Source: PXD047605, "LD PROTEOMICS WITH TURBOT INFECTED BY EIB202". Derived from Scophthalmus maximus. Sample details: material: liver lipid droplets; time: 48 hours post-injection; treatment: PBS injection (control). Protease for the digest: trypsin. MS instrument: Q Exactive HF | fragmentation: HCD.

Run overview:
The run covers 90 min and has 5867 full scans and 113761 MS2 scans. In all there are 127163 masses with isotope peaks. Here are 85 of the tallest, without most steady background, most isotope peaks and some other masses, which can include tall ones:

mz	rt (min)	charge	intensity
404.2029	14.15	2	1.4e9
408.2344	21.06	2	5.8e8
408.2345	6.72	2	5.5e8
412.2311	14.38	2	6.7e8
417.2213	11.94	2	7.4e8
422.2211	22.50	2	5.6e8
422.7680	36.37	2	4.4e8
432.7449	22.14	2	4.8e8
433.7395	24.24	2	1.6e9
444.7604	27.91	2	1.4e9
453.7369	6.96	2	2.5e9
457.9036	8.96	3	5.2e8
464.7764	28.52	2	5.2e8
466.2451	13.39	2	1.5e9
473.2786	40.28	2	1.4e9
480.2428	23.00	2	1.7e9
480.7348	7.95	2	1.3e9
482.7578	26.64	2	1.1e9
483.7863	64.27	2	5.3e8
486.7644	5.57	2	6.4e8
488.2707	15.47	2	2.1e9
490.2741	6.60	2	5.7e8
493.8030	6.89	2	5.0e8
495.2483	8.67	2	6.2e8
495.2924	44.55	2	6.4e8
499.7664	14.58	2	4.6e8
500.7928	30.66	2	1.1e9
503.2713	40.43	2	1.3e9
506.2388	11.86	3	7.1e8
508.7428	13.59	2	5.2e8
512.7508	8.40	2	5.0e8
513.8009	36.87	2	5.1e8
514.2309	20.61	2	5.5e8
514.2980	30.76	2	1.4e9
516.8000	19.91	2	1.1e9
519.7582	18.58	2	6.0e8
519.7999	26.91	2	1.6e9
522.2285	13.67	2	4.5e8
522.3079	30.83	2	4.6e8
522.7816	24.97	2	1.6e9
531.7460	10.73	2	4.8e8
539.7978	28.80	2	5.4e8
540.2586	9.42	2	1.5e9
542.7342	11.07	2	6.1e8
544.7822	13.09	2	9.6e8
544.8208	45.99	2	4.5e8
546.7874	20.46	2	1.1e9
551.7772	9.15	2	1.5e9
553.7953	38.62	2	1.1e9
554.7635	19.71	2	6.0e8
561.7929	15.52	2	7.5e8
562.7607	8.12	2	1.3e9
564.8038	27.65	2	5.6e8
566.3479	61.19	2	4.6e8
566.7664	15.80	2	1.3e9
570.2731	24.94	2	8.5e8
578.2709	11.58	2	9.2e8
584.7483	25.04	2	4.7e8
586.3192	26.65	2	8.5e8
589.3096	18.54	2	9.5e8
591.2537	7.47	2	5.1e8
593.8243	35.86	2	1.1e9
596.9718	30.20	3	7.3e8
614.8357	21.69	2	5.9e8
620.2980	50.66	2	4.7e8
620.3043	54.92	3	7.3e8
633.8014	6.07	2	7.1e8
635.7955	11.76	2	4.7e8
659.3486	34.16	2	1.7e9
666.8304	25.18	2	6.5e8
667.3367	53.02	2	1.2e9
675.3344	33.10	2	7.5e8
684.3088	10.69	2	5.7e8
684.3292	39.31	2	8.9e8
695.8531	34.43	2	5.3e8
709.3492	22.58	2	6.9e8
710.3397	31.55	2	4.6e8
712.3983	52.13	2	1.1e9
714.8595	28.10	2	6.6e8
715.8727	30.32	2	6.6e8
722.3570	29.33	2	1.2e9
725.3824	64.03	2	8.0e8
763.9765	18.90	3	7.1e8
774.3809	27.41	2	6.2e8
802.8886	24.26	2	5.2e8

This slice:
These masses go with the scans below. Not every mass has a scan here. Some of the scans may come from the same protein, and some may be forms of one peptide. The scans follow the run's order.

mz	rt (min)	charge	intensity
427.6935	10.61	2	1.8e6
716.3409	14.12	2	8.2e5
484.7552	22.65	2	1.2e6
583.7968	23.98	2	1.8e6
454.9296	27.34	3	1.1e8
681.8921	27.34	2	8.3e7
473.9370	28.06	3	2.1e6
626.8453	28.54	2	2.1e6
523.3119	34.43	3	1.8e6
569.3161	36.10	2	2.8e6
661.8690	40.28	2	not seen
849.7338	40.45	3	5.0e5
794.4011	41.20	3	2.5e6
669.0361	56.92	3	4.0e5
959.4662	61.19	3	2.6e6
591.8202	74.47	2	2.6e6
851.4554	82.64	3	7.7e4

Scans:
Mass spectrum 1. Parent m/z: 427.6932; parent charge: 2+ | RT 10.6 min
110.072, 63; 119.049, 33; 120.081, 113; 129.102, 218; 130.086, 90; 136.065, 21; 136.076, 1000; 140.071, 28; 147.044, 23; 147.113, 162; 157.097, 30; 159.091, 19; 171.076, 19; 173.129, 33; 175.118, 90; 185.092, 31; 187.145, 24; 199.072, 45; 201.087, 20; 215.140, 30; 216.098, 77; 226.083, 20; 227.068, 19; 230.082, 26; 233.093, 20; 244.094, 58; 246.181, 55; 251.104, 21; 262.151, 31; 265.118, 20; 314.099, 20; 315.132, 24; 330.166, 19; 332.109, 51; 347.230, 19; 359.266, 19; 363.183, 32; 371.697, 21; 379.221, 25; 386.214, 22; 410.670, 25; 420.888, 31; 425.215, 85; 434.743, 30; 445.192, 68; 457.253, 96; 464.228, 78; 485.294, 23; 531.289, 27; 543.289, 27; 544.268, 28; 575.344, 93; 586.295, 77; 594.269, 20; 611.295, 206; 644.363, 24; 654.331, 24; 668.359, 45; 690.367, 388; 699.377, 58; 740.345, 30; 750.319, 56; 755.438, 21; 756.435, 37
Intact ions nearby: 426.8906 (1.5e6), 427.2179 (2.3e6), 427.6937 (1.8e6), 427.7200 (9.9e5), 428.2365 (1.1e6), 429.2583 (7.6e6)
Call: NEFTGMR
Reliability: 90%
Fragment assignments:
mz,ion
120.08,imm. F
175.12,y1
216.10,a2
226.08,b2-H2O
227.07,b2-NH3
244.09,b2
363.18,y3
464.23,y4
594.27,y5-NH3
611.30,y5
740.35,y6

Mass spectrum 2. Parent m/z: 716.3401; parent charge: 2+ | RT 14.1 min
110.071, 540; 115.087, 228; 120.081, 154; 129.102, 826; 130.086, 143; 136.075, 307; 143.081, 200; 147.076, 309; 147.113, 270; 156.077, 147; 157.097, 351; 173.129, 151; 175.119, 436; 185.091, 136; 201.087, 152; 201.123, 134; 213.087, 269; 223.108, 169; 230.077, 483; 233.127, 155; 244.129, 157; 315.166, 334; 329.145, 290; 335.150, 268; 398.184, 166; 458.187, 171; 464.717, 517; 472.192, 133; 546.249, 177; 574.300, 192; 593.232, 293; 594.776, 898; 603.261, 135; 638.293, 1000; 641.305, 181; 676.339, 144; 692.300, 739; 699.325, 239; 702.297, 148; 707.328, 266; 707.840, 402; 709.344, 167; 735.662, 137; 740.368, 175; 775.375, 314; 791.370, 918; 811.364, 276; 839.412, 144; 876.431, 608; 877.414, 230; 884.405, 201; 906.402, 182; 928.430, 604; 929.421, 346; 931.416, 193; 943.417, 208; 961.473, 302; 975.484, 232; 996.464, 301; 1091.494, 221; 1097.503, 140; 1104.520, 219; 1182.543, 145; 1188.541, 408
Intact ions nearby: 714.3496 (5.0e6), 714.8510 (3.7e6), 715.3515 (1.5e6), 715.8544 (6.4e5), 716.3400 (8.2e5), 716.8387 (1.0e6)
Call: GVSPYHVVEEC(cam)R
Reliability: 99%
Fragment assignments:
mz,ion
110.07,imm. H
129.10,a2
136.08,imm. Y
157.10,b2
175.12,y1
185.09,internal SP
244.13,b3
335.15,y2
398.18,internal PYH
464.72,y7²⁺
546.25,y8²⁺
593.23,y4
594.78,y9²⁺
638.29,y10²⁺
641.31,b6
692.30,y5
707.33,parent-H2O²⁺
740.37,b7
791.37,y6
928.43,y7
1091.49,y8
1188.54,y9

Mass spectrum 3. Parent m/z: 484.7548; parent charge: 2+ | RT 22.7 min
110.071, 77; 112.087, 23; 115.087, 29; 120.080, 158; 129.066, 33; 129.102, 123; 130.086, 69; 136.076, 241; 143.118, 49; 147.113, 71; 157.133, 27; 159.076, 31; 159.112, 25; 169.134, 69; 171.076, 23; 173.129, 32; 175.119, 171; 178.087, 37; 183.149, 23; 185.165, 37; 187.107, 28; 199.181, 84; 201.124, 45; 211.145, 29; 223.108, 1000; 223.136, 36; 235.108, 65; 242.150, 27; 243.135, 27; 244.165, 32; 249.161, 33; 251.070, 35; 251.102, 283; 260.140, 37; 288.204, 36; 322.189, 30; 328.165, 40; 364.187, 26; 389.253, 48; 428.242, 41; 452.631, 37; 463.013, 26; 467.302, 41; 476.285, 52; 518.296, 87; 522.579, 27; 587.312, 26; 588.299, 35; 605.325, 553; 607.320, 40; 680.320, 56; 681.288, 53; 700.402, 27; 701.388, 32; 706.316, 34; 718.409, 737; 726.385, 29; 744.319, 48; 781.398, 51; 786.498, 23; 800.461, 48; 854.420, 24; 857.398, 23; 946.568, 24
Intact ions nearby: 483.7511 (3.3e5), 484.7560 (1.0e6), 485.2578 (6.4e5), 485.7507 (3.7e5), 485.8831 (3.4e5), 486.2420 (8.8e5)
Call: SYLSETLR
Reliability: 99%
Fragment assignments:
mz,ion
112.09,imm. R-NH3
136.08,imm. Y
173.13,internal LS-CO
175.12,y1
201.12,internal LS
223.11,a2
251.10,b2
288.20,y2
364.19,b3
389.25,y3
518.30,y4
587.31,y5-H2O
588.30,y5-NH3
605.33,y5
700.40,y6-H2O
701.39,y6-NH3
718.41,y6

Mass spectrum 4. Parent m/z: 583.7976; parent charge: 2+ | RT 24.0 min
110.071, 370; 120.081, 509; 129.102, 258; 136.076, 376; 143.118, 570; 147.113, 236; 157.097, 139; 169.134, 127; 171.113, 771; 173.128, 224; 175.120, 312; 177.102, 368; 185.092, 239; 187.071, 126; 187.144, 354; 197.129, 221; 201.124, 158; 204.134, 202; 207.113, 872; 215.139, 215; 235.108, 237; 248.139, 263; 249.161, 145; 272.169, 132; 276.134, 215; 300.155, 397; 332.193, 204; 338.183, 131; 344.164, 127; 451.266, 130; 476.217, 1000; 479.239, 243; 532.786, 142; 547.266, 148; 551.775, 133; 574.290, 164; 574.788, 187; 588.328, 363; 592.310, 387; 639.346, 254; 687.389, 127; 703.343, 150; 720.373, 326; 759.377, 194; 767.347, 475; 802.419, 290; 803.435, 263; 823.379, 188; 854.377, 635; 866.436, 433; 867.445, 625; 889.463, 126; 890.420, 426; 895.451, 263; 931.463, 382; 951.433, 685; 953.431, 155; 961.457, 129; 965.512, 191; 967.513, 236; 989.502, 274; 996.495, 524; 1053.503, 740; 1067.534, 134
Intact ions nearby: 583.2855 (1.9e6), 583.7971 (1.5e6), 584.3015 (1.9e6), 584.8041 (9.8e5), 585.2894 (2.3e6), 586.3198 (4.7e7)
Call: IGEFQLM(ox)QGK
Reliability: 99%
Fragment assignments:
mz,ion
120.08,imm. F
129.10,y1-H2O
143.12,a2
147.11,y1
171.11,b2
204.13,y2
300.16,b3
332.19,y3
574.79,parent-H2O²⁺
592.31,y5
703.34,y6-NH3
720.37,y6
867.45,y7
989.50,y9-CH4SO
1053.50,y9
Apparently also in the isolation window: SFEDVHLYR (2+), giving y1 175.12, b2 235.11, y2 338.18, y3 451.27, y4 588.33, y6 802.42, y7 931.46

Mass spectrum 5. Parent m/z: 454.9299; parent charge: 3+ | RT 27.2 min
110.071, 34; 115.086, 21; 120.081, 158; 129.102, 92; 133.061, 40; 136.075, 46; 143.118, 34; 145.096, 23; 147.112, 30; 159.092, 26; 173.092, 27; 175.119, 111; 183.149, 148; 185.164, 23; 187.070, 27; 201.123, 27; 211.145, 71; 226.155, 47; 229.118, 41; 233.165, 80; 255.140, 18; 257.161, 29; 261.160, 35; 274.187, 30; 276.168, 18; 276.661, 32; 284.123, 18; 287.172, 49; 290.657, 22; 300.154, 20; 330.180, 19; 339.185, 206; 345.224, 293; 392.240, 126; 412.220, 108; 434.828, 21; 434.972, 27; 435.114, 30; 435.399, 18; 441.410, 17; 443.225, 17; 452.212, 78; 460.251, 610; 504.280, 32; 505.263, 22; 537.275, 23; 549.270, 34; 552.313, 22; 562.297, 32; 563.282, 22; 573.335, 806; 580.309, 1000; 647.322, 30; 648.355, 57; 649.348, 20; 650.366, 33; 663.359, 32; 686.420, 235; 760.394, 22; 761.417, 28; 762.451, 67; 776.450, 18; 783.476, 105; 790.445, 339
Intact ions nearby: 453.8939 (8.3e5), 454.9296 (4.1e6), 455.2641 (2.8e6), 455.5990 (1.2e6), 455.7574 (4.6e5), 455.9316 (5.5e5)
Call: KPEGPAPIIDAVR
Reliability: 99%
Fragment assignments:
mz,ion
175.12,y1
183.15,internal PI-CO
187.07,internal EG
201.12,internal ID-CO
211.15,internal PI
226.16,b2
229.12,internal ID
255.14,b5²⁺
257.16,y2-NH3
274.19,y2
284.12,internal PEG
287.17,y5²⁺
290.66,b6²⁺
300.15,internal IDA
330.18,b7-H2O²⁺
339.19,b7²⁺
345.22,y3
392.24,y7²⁺
412.22,b4
443.23,y4-NH3
452.21,internal PEGPA
460.25,y4
549.27,internal PEGPAP
552.31,a6
562.30,b6-H2O
563.28,b6-NH3
573.34,y5
580.31,b6
686.42,y6
762.45,a8
783.48,y7
790.45,b8

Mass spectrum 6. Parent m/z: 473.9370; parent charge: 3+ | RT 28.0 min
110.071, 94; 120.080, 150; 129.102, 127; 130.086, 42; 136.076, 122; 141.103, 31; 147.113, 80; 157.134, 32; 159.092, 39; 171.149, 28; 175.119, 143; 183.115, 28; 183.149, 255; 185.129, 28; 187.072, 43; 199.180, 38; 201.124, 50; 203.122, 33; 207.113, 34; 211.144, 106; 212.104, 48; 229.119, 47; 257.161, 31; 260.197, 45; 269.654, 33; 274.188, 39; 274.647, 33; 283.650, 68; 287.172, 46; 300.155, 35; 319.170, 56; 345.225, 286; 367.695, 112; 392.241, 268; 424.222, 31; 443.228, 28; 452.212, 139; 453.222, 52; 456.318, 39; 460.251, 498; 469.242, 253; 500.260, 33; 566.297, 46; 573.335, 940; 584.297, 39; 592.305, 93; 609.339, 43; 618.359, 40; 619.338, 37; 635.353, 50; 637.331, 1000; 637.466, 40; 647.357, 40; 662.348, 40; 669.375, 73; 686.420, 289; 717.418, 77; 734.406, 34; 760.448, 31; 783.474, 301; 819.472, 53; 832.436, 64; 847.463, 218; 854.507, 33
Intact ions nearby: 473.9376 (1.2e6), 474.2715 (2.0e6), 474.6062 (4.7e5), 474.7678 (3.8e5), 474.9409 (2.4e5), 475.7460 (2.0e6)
Call: KPE(cam)GPAPIIDAVR
Reliability: 35%
Close rivals: (cam)-KPEGPAPIIDAVR (prob. 15%)
Positional isomers that this scan does not fully resolve.
Fragment assignments (first sequence):
mz,ion
175.12,y1
183.15,internal PI-CO
187.07,internal DA
201.12,internal ID-CO
211.14,internal PI
229.12,internal ID
257.16,y2-NH3
274.19,y2
274.65,b5-H2O²⁺
283.65,b5²⁺
287.17,y5²⁺
300.16,internal IDA
319.17,b6²⁺
345.23,y3
367.70,b7²⁺
392.24,y7²⁺
443.23,y4-NH3
452.21,b4-NH3
460.25,y4
469.24,b4
566.30,b5
573.34,y5
609.34,a6
637.33,b6
686.42,y6
783.47,y7
819.47,a8
847.46,b8
854.51,y8

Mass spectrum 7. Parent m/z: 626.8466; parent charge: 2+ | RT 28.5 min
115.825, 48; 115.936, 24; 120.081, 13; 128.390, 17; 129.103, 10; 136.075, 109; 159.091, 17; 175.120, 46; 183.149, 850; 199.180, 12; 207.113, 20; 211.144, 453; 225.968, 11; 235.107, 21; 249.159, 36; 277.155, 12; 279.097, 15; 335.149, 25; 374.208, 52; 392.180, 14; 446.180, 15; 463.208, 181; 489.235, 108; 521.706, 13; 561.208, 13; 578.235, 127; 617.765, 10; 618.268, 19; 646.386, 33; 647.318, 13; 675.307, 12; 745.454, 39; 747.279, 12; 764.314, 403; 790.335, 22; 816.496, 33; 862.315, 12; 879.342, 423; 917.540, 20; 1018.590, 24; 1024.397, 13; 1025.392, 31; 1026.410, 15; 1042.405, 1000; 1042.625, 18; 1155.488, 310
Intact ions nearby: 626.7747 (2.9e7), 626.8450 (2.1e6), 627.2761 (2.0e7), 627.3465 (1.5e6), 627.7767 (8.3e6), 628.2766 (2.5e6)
Call: YATTAVTASIVR
Reliability: 90%
Fragment assignments:
mz,ion
136.08,imm. Y
175.12,y1
207.11,a2
235.11,b2
646.39,y6
745.45,y7
816.50,y8
917.54,y9
1018.59,y10

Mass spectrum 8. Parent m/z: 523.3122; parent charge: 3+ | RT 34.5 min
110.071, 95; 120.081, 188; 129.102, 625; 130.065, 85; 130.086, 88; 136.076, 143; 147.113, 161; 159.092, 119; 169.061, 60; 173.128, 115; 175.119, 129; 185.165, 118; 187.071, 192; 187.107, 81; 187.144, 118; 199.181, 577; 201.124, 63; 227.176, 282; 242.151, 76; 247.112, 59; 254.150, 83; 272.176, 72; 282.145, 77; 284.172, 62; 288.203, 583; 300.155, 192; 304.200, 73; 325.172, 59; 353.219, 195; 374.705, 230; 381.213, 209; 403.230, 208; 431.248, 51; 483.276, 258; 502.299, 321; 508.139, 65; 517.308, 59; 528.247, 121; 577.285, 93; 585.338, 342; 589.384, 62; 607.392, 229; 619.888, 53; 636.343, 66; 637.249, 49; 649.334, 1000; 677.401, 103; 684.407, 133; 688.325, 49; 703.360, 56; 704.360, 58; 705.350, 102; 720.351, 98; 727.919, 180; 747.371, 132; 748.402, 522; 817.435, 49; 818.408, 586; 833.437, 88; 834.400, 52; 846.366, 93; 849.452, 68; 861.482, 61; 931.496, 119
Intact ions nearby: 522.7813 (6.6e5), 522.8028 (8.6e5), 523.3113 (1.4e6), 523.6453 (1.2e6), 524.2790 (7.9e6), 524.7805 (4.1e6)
Call: LTDKDFLKPLLHK
Reliability: 90%
Fragment assignments:
mz,ion
110.07,imm. H
120.08,imm. F
129.10,y1-H2O
130.09,y1-NH3
147.11,y1
187.14,a2
284.17,y2
304.20,y5²⁺
517.31,parent-H2O³⁺
607.39,y5
619.89,y10²⁺
677.40,y11²⁺
720.35,b6
727.92,y12²⁺
833.44,b7
Apparently also in the isolation window: EGLVM(ox)VDIR (2+), giving y1 175.12, b2 187.07, y2 288.20, b3 300.16, y3 403.23, y4 502.30, y5 649.33, y6 748.40, y7 861.48

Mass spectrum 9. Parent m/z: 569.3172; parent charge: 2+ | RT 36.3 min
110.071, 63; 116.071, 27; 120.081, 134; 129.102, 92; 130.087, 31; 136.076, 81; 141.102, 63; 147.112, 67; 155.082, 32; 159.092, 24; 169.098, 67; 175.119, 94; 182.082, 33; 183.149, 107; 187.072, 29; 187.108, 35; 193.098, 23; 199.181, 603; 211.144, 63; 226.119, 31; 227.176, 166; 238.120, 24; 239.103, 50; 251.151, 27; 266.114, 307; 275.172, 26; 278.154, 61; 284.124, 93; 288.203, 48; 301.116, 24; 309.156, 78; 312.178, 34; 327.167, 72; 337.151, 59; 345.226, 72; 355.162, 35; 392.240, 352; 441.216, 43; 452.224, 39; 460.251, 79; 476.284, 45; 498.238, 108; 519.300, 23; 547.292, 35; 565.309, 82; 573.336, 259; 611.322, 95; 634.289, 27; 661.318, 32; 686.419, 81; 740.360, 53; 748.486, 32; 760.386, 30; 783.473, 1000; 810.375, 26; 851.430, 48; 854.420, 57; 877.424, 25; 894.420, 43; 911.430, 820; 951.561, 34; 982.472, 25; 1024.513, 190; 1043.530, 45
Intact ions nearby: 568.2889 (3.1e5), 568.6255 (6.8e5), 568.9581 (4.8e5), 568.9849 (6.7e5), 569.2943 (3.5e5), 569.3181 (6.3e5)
Against scan 5, this peptide measures about 225.15 Da lighter. Recurring here: scan 5's y1, y3, y4, y5, y6, y7 and y7²⁺. Shifted by that mass: that scan's b4 to 187.07 (b2 here), b6 to 355.16 (b4 here).
Call: EGPAPIIDAVR
Reliability: 99%
Fragment assignments:
mz,ion
141.10,internal PA-CO
155.08,internal GP
169.10,internal PA
175.12,y1
183.15,internal PI-CO
187.07,b2
199.18,internal II-CO
211.14,internal PI
226.12,internal GPA
227.18,internal II
266.11,b3-H2O
284.12,b3
327.17,a4
337.15,b4-H2O
345.23,y3
355.16,b4
392.24,y7²⁺
460.25,y4
476.28,y9²⁺
547.29,b6-H2O
573.34,y5
686.42,y6
783.47,y7
951.56,y9

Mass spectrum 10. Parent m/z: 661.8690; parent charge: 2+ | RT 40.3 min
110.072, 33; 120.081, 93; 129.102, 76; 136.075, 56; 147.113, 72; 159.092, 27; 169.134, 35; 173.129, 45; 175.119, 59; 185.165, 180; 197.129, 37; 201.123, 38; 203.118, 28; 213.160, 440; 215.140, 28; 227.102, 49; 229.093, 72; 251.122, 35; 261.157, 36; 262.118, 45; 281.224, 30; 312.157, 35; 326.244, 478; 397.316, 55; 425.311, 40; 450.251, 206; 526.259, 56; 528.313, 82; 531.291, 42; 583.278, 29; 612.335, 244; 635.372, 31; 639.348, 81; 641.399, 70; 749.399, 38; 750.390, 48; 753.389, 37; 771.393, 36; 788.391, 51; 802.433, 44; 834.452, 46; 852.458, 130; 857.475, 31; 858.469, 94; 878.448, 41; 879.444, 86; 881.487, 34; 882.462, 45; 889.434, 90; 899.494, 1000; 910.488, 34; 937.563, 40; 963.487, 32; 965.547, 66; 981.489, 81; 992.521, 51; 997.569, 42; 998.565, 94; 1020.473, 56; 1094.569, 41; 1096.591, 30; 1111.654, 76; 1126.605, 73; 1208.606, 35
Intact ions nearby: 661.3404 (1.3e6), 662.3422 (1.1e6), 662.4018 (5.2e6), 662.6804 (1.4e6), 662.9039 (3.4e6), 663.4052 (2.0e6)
Call: VPEENILGPLNK
Reliability: 99%
Fragment assignments:
mz,ion
129.10,y1-H2O
147.11,y1
169.13,a2
197.13,b2
261.16,y2
528.31,y5
612.34,y11²⁺
641.40,y6
834.45,b8-H2O
852.46,b8
997.57,y9
1126.61,y10
Apparently also in the isolation window: RPNQLVGSIMTQELENR (3+), giving y1 175.12, y4 531.29, y6 788.39, y7 889.43, b9 965.55, y8 1020.47, b10 1096.59

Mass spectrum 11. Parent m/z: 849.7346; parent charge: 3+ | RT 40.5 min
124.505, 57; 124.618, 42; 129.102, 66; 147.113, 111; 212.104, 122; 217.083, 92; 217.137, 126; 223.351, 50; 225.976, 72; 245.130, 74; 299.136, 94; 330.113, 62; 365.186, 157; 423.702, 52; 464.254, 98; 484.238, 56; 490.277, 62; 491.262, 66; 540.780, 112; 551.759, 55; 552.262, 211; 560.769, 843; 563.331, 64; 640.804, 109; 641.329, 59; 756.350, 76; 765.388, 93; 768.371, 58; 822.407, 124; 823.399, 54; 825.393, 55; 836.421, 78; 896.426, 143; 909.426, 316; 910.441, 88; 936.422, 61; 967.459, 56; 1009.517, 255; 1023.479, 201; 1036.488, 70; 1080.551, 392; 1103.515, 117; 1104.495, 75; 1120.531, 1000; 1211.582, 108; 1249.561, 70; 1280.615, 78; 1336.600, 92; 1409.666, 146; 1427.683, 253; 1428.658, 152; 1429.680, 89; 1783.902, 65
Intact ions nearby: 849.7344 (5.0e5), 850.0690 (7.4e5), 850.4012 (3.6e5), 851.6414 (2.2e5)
Call: LMTGEHVGALAMSEPNSGSDVVSMK
Reliability: 99%
Fragment assignments:
mz,ion
129.10,y1-H2O
147.11,y1
212.10,internal PN
217.08,internal SE
217.14,a2
245.13,b2
299.14,internal PNS
365.19,y3
464.25,y4
540.78,b11²⁺
551.76,y11-H2O²⁺
552.26,y11-NH3²⁺
560.77,y11²⁺
563.33,y5
640.80,b13-H2O²⁺
765.39,y7
768.37,b7
822.41,y8
825.39,b8
896.43,b9
909.43,y9
1009.52,b10
1023.48,y10
1080.55,b11
1103.52,y11-NH3
1120.53,y11
1211.58,b12
1249.56,y12
1280.62,b13-H2O
1336.60,y13
1409.67,b14-H2O
1427.68,b14

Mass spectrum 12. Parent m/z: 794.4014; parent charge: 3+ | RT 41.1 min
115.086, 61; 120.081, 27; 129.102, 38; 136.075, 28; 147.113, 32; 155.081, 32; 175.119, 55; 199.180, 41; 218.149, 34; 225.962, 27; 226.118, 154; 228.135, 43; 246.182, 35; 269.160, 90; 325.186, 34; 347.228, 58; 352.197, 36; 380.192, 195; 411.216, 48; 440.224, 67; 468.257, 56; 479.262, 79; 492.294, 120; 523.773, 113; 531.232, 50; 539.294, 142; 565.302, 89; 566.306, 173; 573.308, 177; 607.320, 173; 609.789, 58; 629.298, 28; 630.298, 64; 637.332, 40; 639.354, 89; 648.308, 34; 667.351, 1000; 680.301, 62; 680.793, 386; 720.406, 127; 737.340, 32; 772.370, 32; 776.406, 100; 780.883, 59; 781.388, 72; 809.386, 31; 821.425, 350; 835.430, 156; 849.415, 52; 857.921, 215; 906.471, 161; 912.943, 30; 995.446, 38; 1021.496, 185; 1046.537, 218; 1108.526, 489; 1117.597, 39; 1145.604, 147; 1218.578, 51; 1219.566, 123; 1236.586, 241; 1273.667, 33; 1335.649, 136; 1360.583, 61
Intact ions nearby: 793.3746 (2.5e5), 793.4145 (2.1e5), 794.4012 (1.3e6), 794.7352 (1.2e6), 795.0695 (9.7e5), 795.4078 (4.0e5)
Call: unidentified

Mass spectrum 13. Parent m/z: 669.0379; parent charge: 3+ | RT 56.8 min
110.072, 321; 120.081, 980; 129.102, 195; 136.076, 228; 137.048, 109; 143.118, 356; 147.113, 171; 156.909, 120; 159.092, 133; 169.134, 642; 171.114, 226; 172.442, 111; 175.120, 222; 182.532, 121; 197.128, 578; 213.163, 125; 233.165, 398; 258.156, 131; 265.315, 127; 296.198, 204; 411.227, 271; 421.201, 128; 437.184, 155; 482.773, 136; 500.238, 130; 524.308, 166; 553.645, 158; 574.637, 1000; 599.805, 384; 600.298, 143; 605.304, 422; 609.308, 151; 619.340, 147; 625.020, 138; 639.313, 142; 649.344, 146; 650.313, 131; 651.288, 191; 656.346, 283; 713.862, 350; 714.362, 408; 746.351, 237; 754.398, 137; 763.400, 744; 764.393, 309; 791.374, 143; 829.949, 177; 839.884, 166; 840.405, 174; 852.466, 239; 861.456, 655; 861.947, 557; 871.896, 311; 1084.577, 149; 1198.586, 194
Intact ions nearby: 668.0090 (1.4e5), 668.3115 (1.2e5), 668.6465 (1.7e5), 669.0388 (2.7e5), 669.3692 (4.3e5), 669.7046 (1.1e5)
Call: LGIPVVDIGGPQLSM(ox)HSIR
Reliability: 99%
Fragment assignments:
mz,ion
110.07,imm. H
143.12,a2
171.11,b2
175.12,y1
296.20,internal PVV
411.23,internal PVVD
524.31,internal PVVDI
574.64,y16³⁺
599.81,y11²⁺
656.35,y12²⁺
713.86,y13²⁺
714.36,y13²⁺ isotope
754.40,y14-H2O²⁺
763.40,y14²⁺
861.46,y16²⁺
1084.58,y9
1198.59,y11

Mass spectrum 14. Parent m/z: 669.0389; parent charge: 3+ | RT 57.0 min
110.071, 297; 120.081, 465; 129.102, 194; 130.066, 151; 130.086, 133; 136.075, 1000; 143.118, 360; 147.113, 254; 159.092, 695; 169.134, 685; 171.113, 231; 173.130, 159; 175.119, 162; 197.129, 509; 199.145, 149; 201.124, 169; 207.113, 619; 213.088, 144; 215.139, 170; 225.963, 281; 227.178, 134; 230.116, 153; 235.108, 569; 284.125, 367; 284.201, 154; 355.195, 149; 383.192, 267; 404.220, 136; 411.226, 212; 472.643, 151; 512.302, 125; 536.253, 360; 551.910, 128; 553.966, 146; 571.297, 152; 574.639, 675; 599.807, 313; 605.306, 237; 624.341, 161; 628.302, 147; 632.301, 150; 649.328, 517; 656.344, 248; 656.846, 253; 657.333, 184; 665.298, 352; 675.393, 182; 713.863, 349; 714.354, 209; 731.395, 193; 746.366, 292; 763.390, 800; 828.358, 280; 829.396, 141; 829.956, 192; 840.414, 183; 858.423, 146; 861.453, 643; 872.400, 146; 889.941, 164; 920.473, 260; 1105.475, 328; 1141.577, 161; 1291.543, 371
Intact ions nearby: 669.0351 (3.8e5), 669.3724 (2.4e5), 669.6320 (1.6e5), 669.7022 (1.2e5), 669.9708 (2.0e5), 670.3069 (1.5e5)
The same precursor as scan 13 and at about the same time. Recurring here: that scan's b2, y1, y11²⁺, y12²⁺, y13²⁺, y14²⁺, y16²⁺ and y16³⁺.
Call: LGIPVVDIGGPQLSM(ox)HSIR
Reliability: 90%
Fragment assignments:
mz,ion
110.07,imm. H
143.12,a2
171.11,b2
175.12,y1
284.20,b3
411.23,internal PVVD
512.30,y4
571.30,y10²⁺
574.64,y16³⁺
599.81,y11²⁺
656.34,y12²⁺
656.85,y12²⁺ isotope
713.86,y13²⁺
731.40,y14-CH4SO²⁺
746.37,y6
763.39,y14²⁺
861.45,y16²⁺
1141.58,y10

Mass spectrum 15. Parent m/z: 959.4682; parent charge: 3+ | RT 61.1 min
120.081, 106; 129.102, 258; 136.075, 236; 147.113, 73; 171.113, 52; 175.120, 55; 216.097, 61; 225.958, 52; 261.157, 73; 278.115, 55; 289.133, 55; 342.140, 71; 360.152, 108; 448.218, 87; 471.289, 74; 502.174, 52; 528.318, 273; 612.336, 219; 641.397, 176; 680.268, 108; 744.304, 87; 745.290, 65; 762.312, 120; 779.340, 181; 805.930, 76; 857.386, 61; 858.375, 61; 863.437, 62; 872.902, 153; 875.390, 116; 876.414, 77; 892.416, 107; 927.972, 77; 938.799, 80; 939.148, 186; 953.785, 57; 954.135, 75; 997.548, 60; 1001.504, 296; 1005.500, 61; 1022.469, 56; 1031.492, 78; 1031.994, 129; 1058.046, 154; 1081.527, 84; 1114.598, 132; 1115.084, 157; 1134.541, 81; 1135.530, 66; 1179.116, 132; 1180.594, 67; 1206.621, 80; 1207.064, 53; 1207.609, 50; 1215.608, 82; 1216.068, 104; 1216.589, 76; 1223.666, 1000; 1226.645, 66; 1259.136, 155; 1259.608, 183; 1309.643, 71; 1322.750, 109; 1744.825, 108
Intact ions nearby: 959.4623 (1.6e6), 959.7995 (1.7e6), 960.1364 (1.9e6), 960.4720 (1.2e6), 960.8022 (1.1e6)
Against scan 10, the neutral mass is about 1553.66 Da heavier. The peaks in common include that scan's y1, y2, y5, y6, y9 and y11²⁺.
Call: GSNTC(cam)ELIFEDC(cam)KVPEENILGPLNK
Reliability: 99%
Fragment assignments:
mz,ion
120.08,imm. F
129.10,y1-H2O
147.11,y1
171.11,internal LG
216.10,internal NT
261.16,y2
289.13,internal C(cam)K
342.14,b4-H2O
360.15,b4
471.29,y4
502.17,b5-H2O
528.32,y5
612.34,y11²⁺
641.40,y6
744.30,b7-H2O
745.29,b7-NH3
762.31,b7
805.93,y14²⁺
857.39,b8-H2O
858.38,b8-NH3
863.44,y15²⁺
875.39,b8
927.97,y16²⁺
953.79,parent-NH3³⁺
997.55,y9
1001.50,y17²⁺
1022.47,b9
1058.05,y18²⁺
1114.60,y19²⁺
1179.12,y20²⁺
1206.62,y11-NH3
1223.67,y11
1259.14,y21²⁺
1309.64,y22²⁺
1322.75,y12

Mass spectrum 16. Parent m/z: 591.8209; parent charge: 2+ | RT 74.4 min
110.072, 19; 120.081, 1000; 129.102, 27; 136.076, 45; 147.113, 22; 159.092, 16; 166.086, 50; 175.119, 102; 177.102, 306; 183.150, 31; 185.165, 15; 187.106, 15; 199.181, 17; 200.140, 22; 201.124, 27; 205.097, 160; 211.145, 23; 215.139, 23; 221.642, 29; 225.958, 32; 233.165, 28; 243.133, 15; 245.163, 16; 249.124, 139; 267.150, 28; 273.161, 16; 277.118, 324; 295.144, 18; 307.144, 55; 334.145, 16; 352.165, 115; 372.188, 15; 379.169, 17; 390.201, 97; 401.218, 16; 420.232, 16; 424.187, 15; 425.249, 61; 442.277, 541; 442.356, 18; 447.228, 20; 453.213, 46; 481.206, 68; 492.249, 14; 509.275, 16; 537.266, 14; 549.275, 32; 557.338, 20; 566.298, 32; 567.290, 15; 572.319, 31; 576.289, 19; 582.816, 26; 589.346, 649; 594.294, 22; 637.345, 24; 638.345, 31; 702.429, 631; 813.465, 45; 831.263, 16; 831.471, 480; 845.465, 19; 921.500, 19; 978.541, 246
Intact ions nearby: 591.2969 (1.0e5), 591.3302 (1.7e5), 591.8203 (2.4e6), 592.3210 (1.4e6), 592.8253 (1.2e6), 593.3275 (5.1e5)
Call: GFFELFPAVR
Reliability: 99%
Fragment assignments:
mz,ion
120.08,imm. F
175.12,y1
177.10,a2
205.10,b2
215.14,internal EL-CO
243.13,internal EL
249.12,internal FE-CO
267.15,internal FF-CO
277.12,internal FE
295.14,internal FF
352.17,b3
390.20,internal FEL
424.19,internal FFE
425.25,y4-NH3
442.28,y4
453.21,a4
481.21,b4
537.27,internal FFEL
566.30,a5
572.32,y5-NH3
582.82,parent-H2O²⁺
589.35,y5
594.29,b5
702.43,y6
813.47,y7-H2O
831.47,y7
978.54,y8

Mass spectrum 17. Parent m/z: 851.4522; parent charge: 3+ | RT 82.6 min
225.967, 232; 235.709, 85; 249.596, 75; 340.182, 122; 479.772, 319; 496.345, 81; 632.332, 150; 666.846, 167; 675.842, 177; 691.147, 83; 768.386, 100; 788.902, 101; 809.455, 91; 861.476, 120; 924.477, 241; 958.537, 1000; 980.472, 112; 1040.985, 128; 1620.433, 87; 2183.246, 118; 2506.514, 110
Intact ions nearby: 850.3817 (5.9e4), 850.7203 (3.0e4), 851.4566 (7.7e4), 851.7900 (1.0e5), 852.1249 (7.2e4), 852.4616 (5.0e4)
Call: LREPDVVDPLESMLPPEFSILR
Reliability: 90%
Fragment assignments:
mz,ion
479.77,y8²⁺
632.33,b11²⁺
666.85,b12-H2O²⁺
675.84,b12²⁺
788.90,b14-H2O²⁺
809.46,b7
861.48,y7
924.48,b8
958.54,y8

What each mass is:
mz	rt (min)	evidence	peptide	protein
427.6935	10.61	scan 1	NEFTGMR	ivd
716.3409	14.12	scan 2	GVSPYHVVEEC(cam)R	dnpep
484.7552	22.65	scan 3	SYLSETLR	Alpha-1,3-mannosyl-glycoprotein 4-beta-N-acetylglucosaminyltransferase A (A0A6A4S302)
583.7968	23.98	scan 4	IGEFQLM(ox)QGK	ivd
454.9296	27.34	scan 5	KPEGPAPIIDAVR	rpl27a
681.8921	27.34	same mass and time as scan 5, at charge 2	KPEGPAPIIDAVR	rpl27a
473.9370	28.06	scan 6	KPE(cam)GPAPIIDAVR (only a guess)	rpl27a, if the peptide is right
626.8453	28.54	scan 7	YATTAVTASIVR	dnpep
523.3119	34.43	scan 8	LTDKDFLKPLLHK	Alpha-1,3-mannosyl-glycoprotein 4-beta-N-acetylglucosaminyltransferase A (A0A6A4S302)
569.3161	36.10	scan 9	EGPAPIIDAVR	rpl27a
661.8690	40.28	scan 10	VPEENILGPLNK	ivd
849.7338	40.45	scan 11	LMTGEHVGALAMSEPNSGSDVVSMK	ivd
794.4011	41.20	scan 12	unknown	-
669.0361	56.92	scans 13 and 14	LGIPVVDIGGPQLSM(ox)HSIR	dnpep
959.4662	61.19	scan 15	GSNTC(cam)ELIFEDC(cam)KVPEENILGPLNK	ivd
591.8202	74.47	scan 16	GFFELFPAVR	dnpep
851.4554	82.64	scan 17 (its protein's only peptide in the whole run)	LREPDVVDPLESMLPPEFSILR	Putative transforming growth factor beta receptor type 3 (A0A2U9C4I1) (rests on one peptide)

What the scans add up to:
- Scans 1, 4, 10, 11 and 15: 5 peptides of Isovaleryl-CoA dehydrogenase, mitochondrial (ivd, A0A2U9CIP8). These scans cover residues 68-74, 149-173, 241-265 and 310-319 of its 417 residues.
- Scans 2, 7, 13, 14 and 16: 4 peptides of Aspartyl aminopeptidase (dnpep, A0A8D3CRH7). These scans cover residues 61-72, 409-420, 453-471 and 488-497 of its 503 residues.
- Scans 3 and 8: 2 peptides of Alpha-1,3-mannosyl-glycoprotein 4-beta-N-acetylglucosaminyltransferase A (F2P81_021352, A0A6A4S302). These scans cover residues 174-181 and 399-411 of its 601 residues.
- Scans 5 and 9: 2 peptides of Large ribosomal subunit protein uL15 (rpl27a, A0A2U9BU78). These scans cover residues 141-153 of its 196 residues. Scan 6 may belong here too.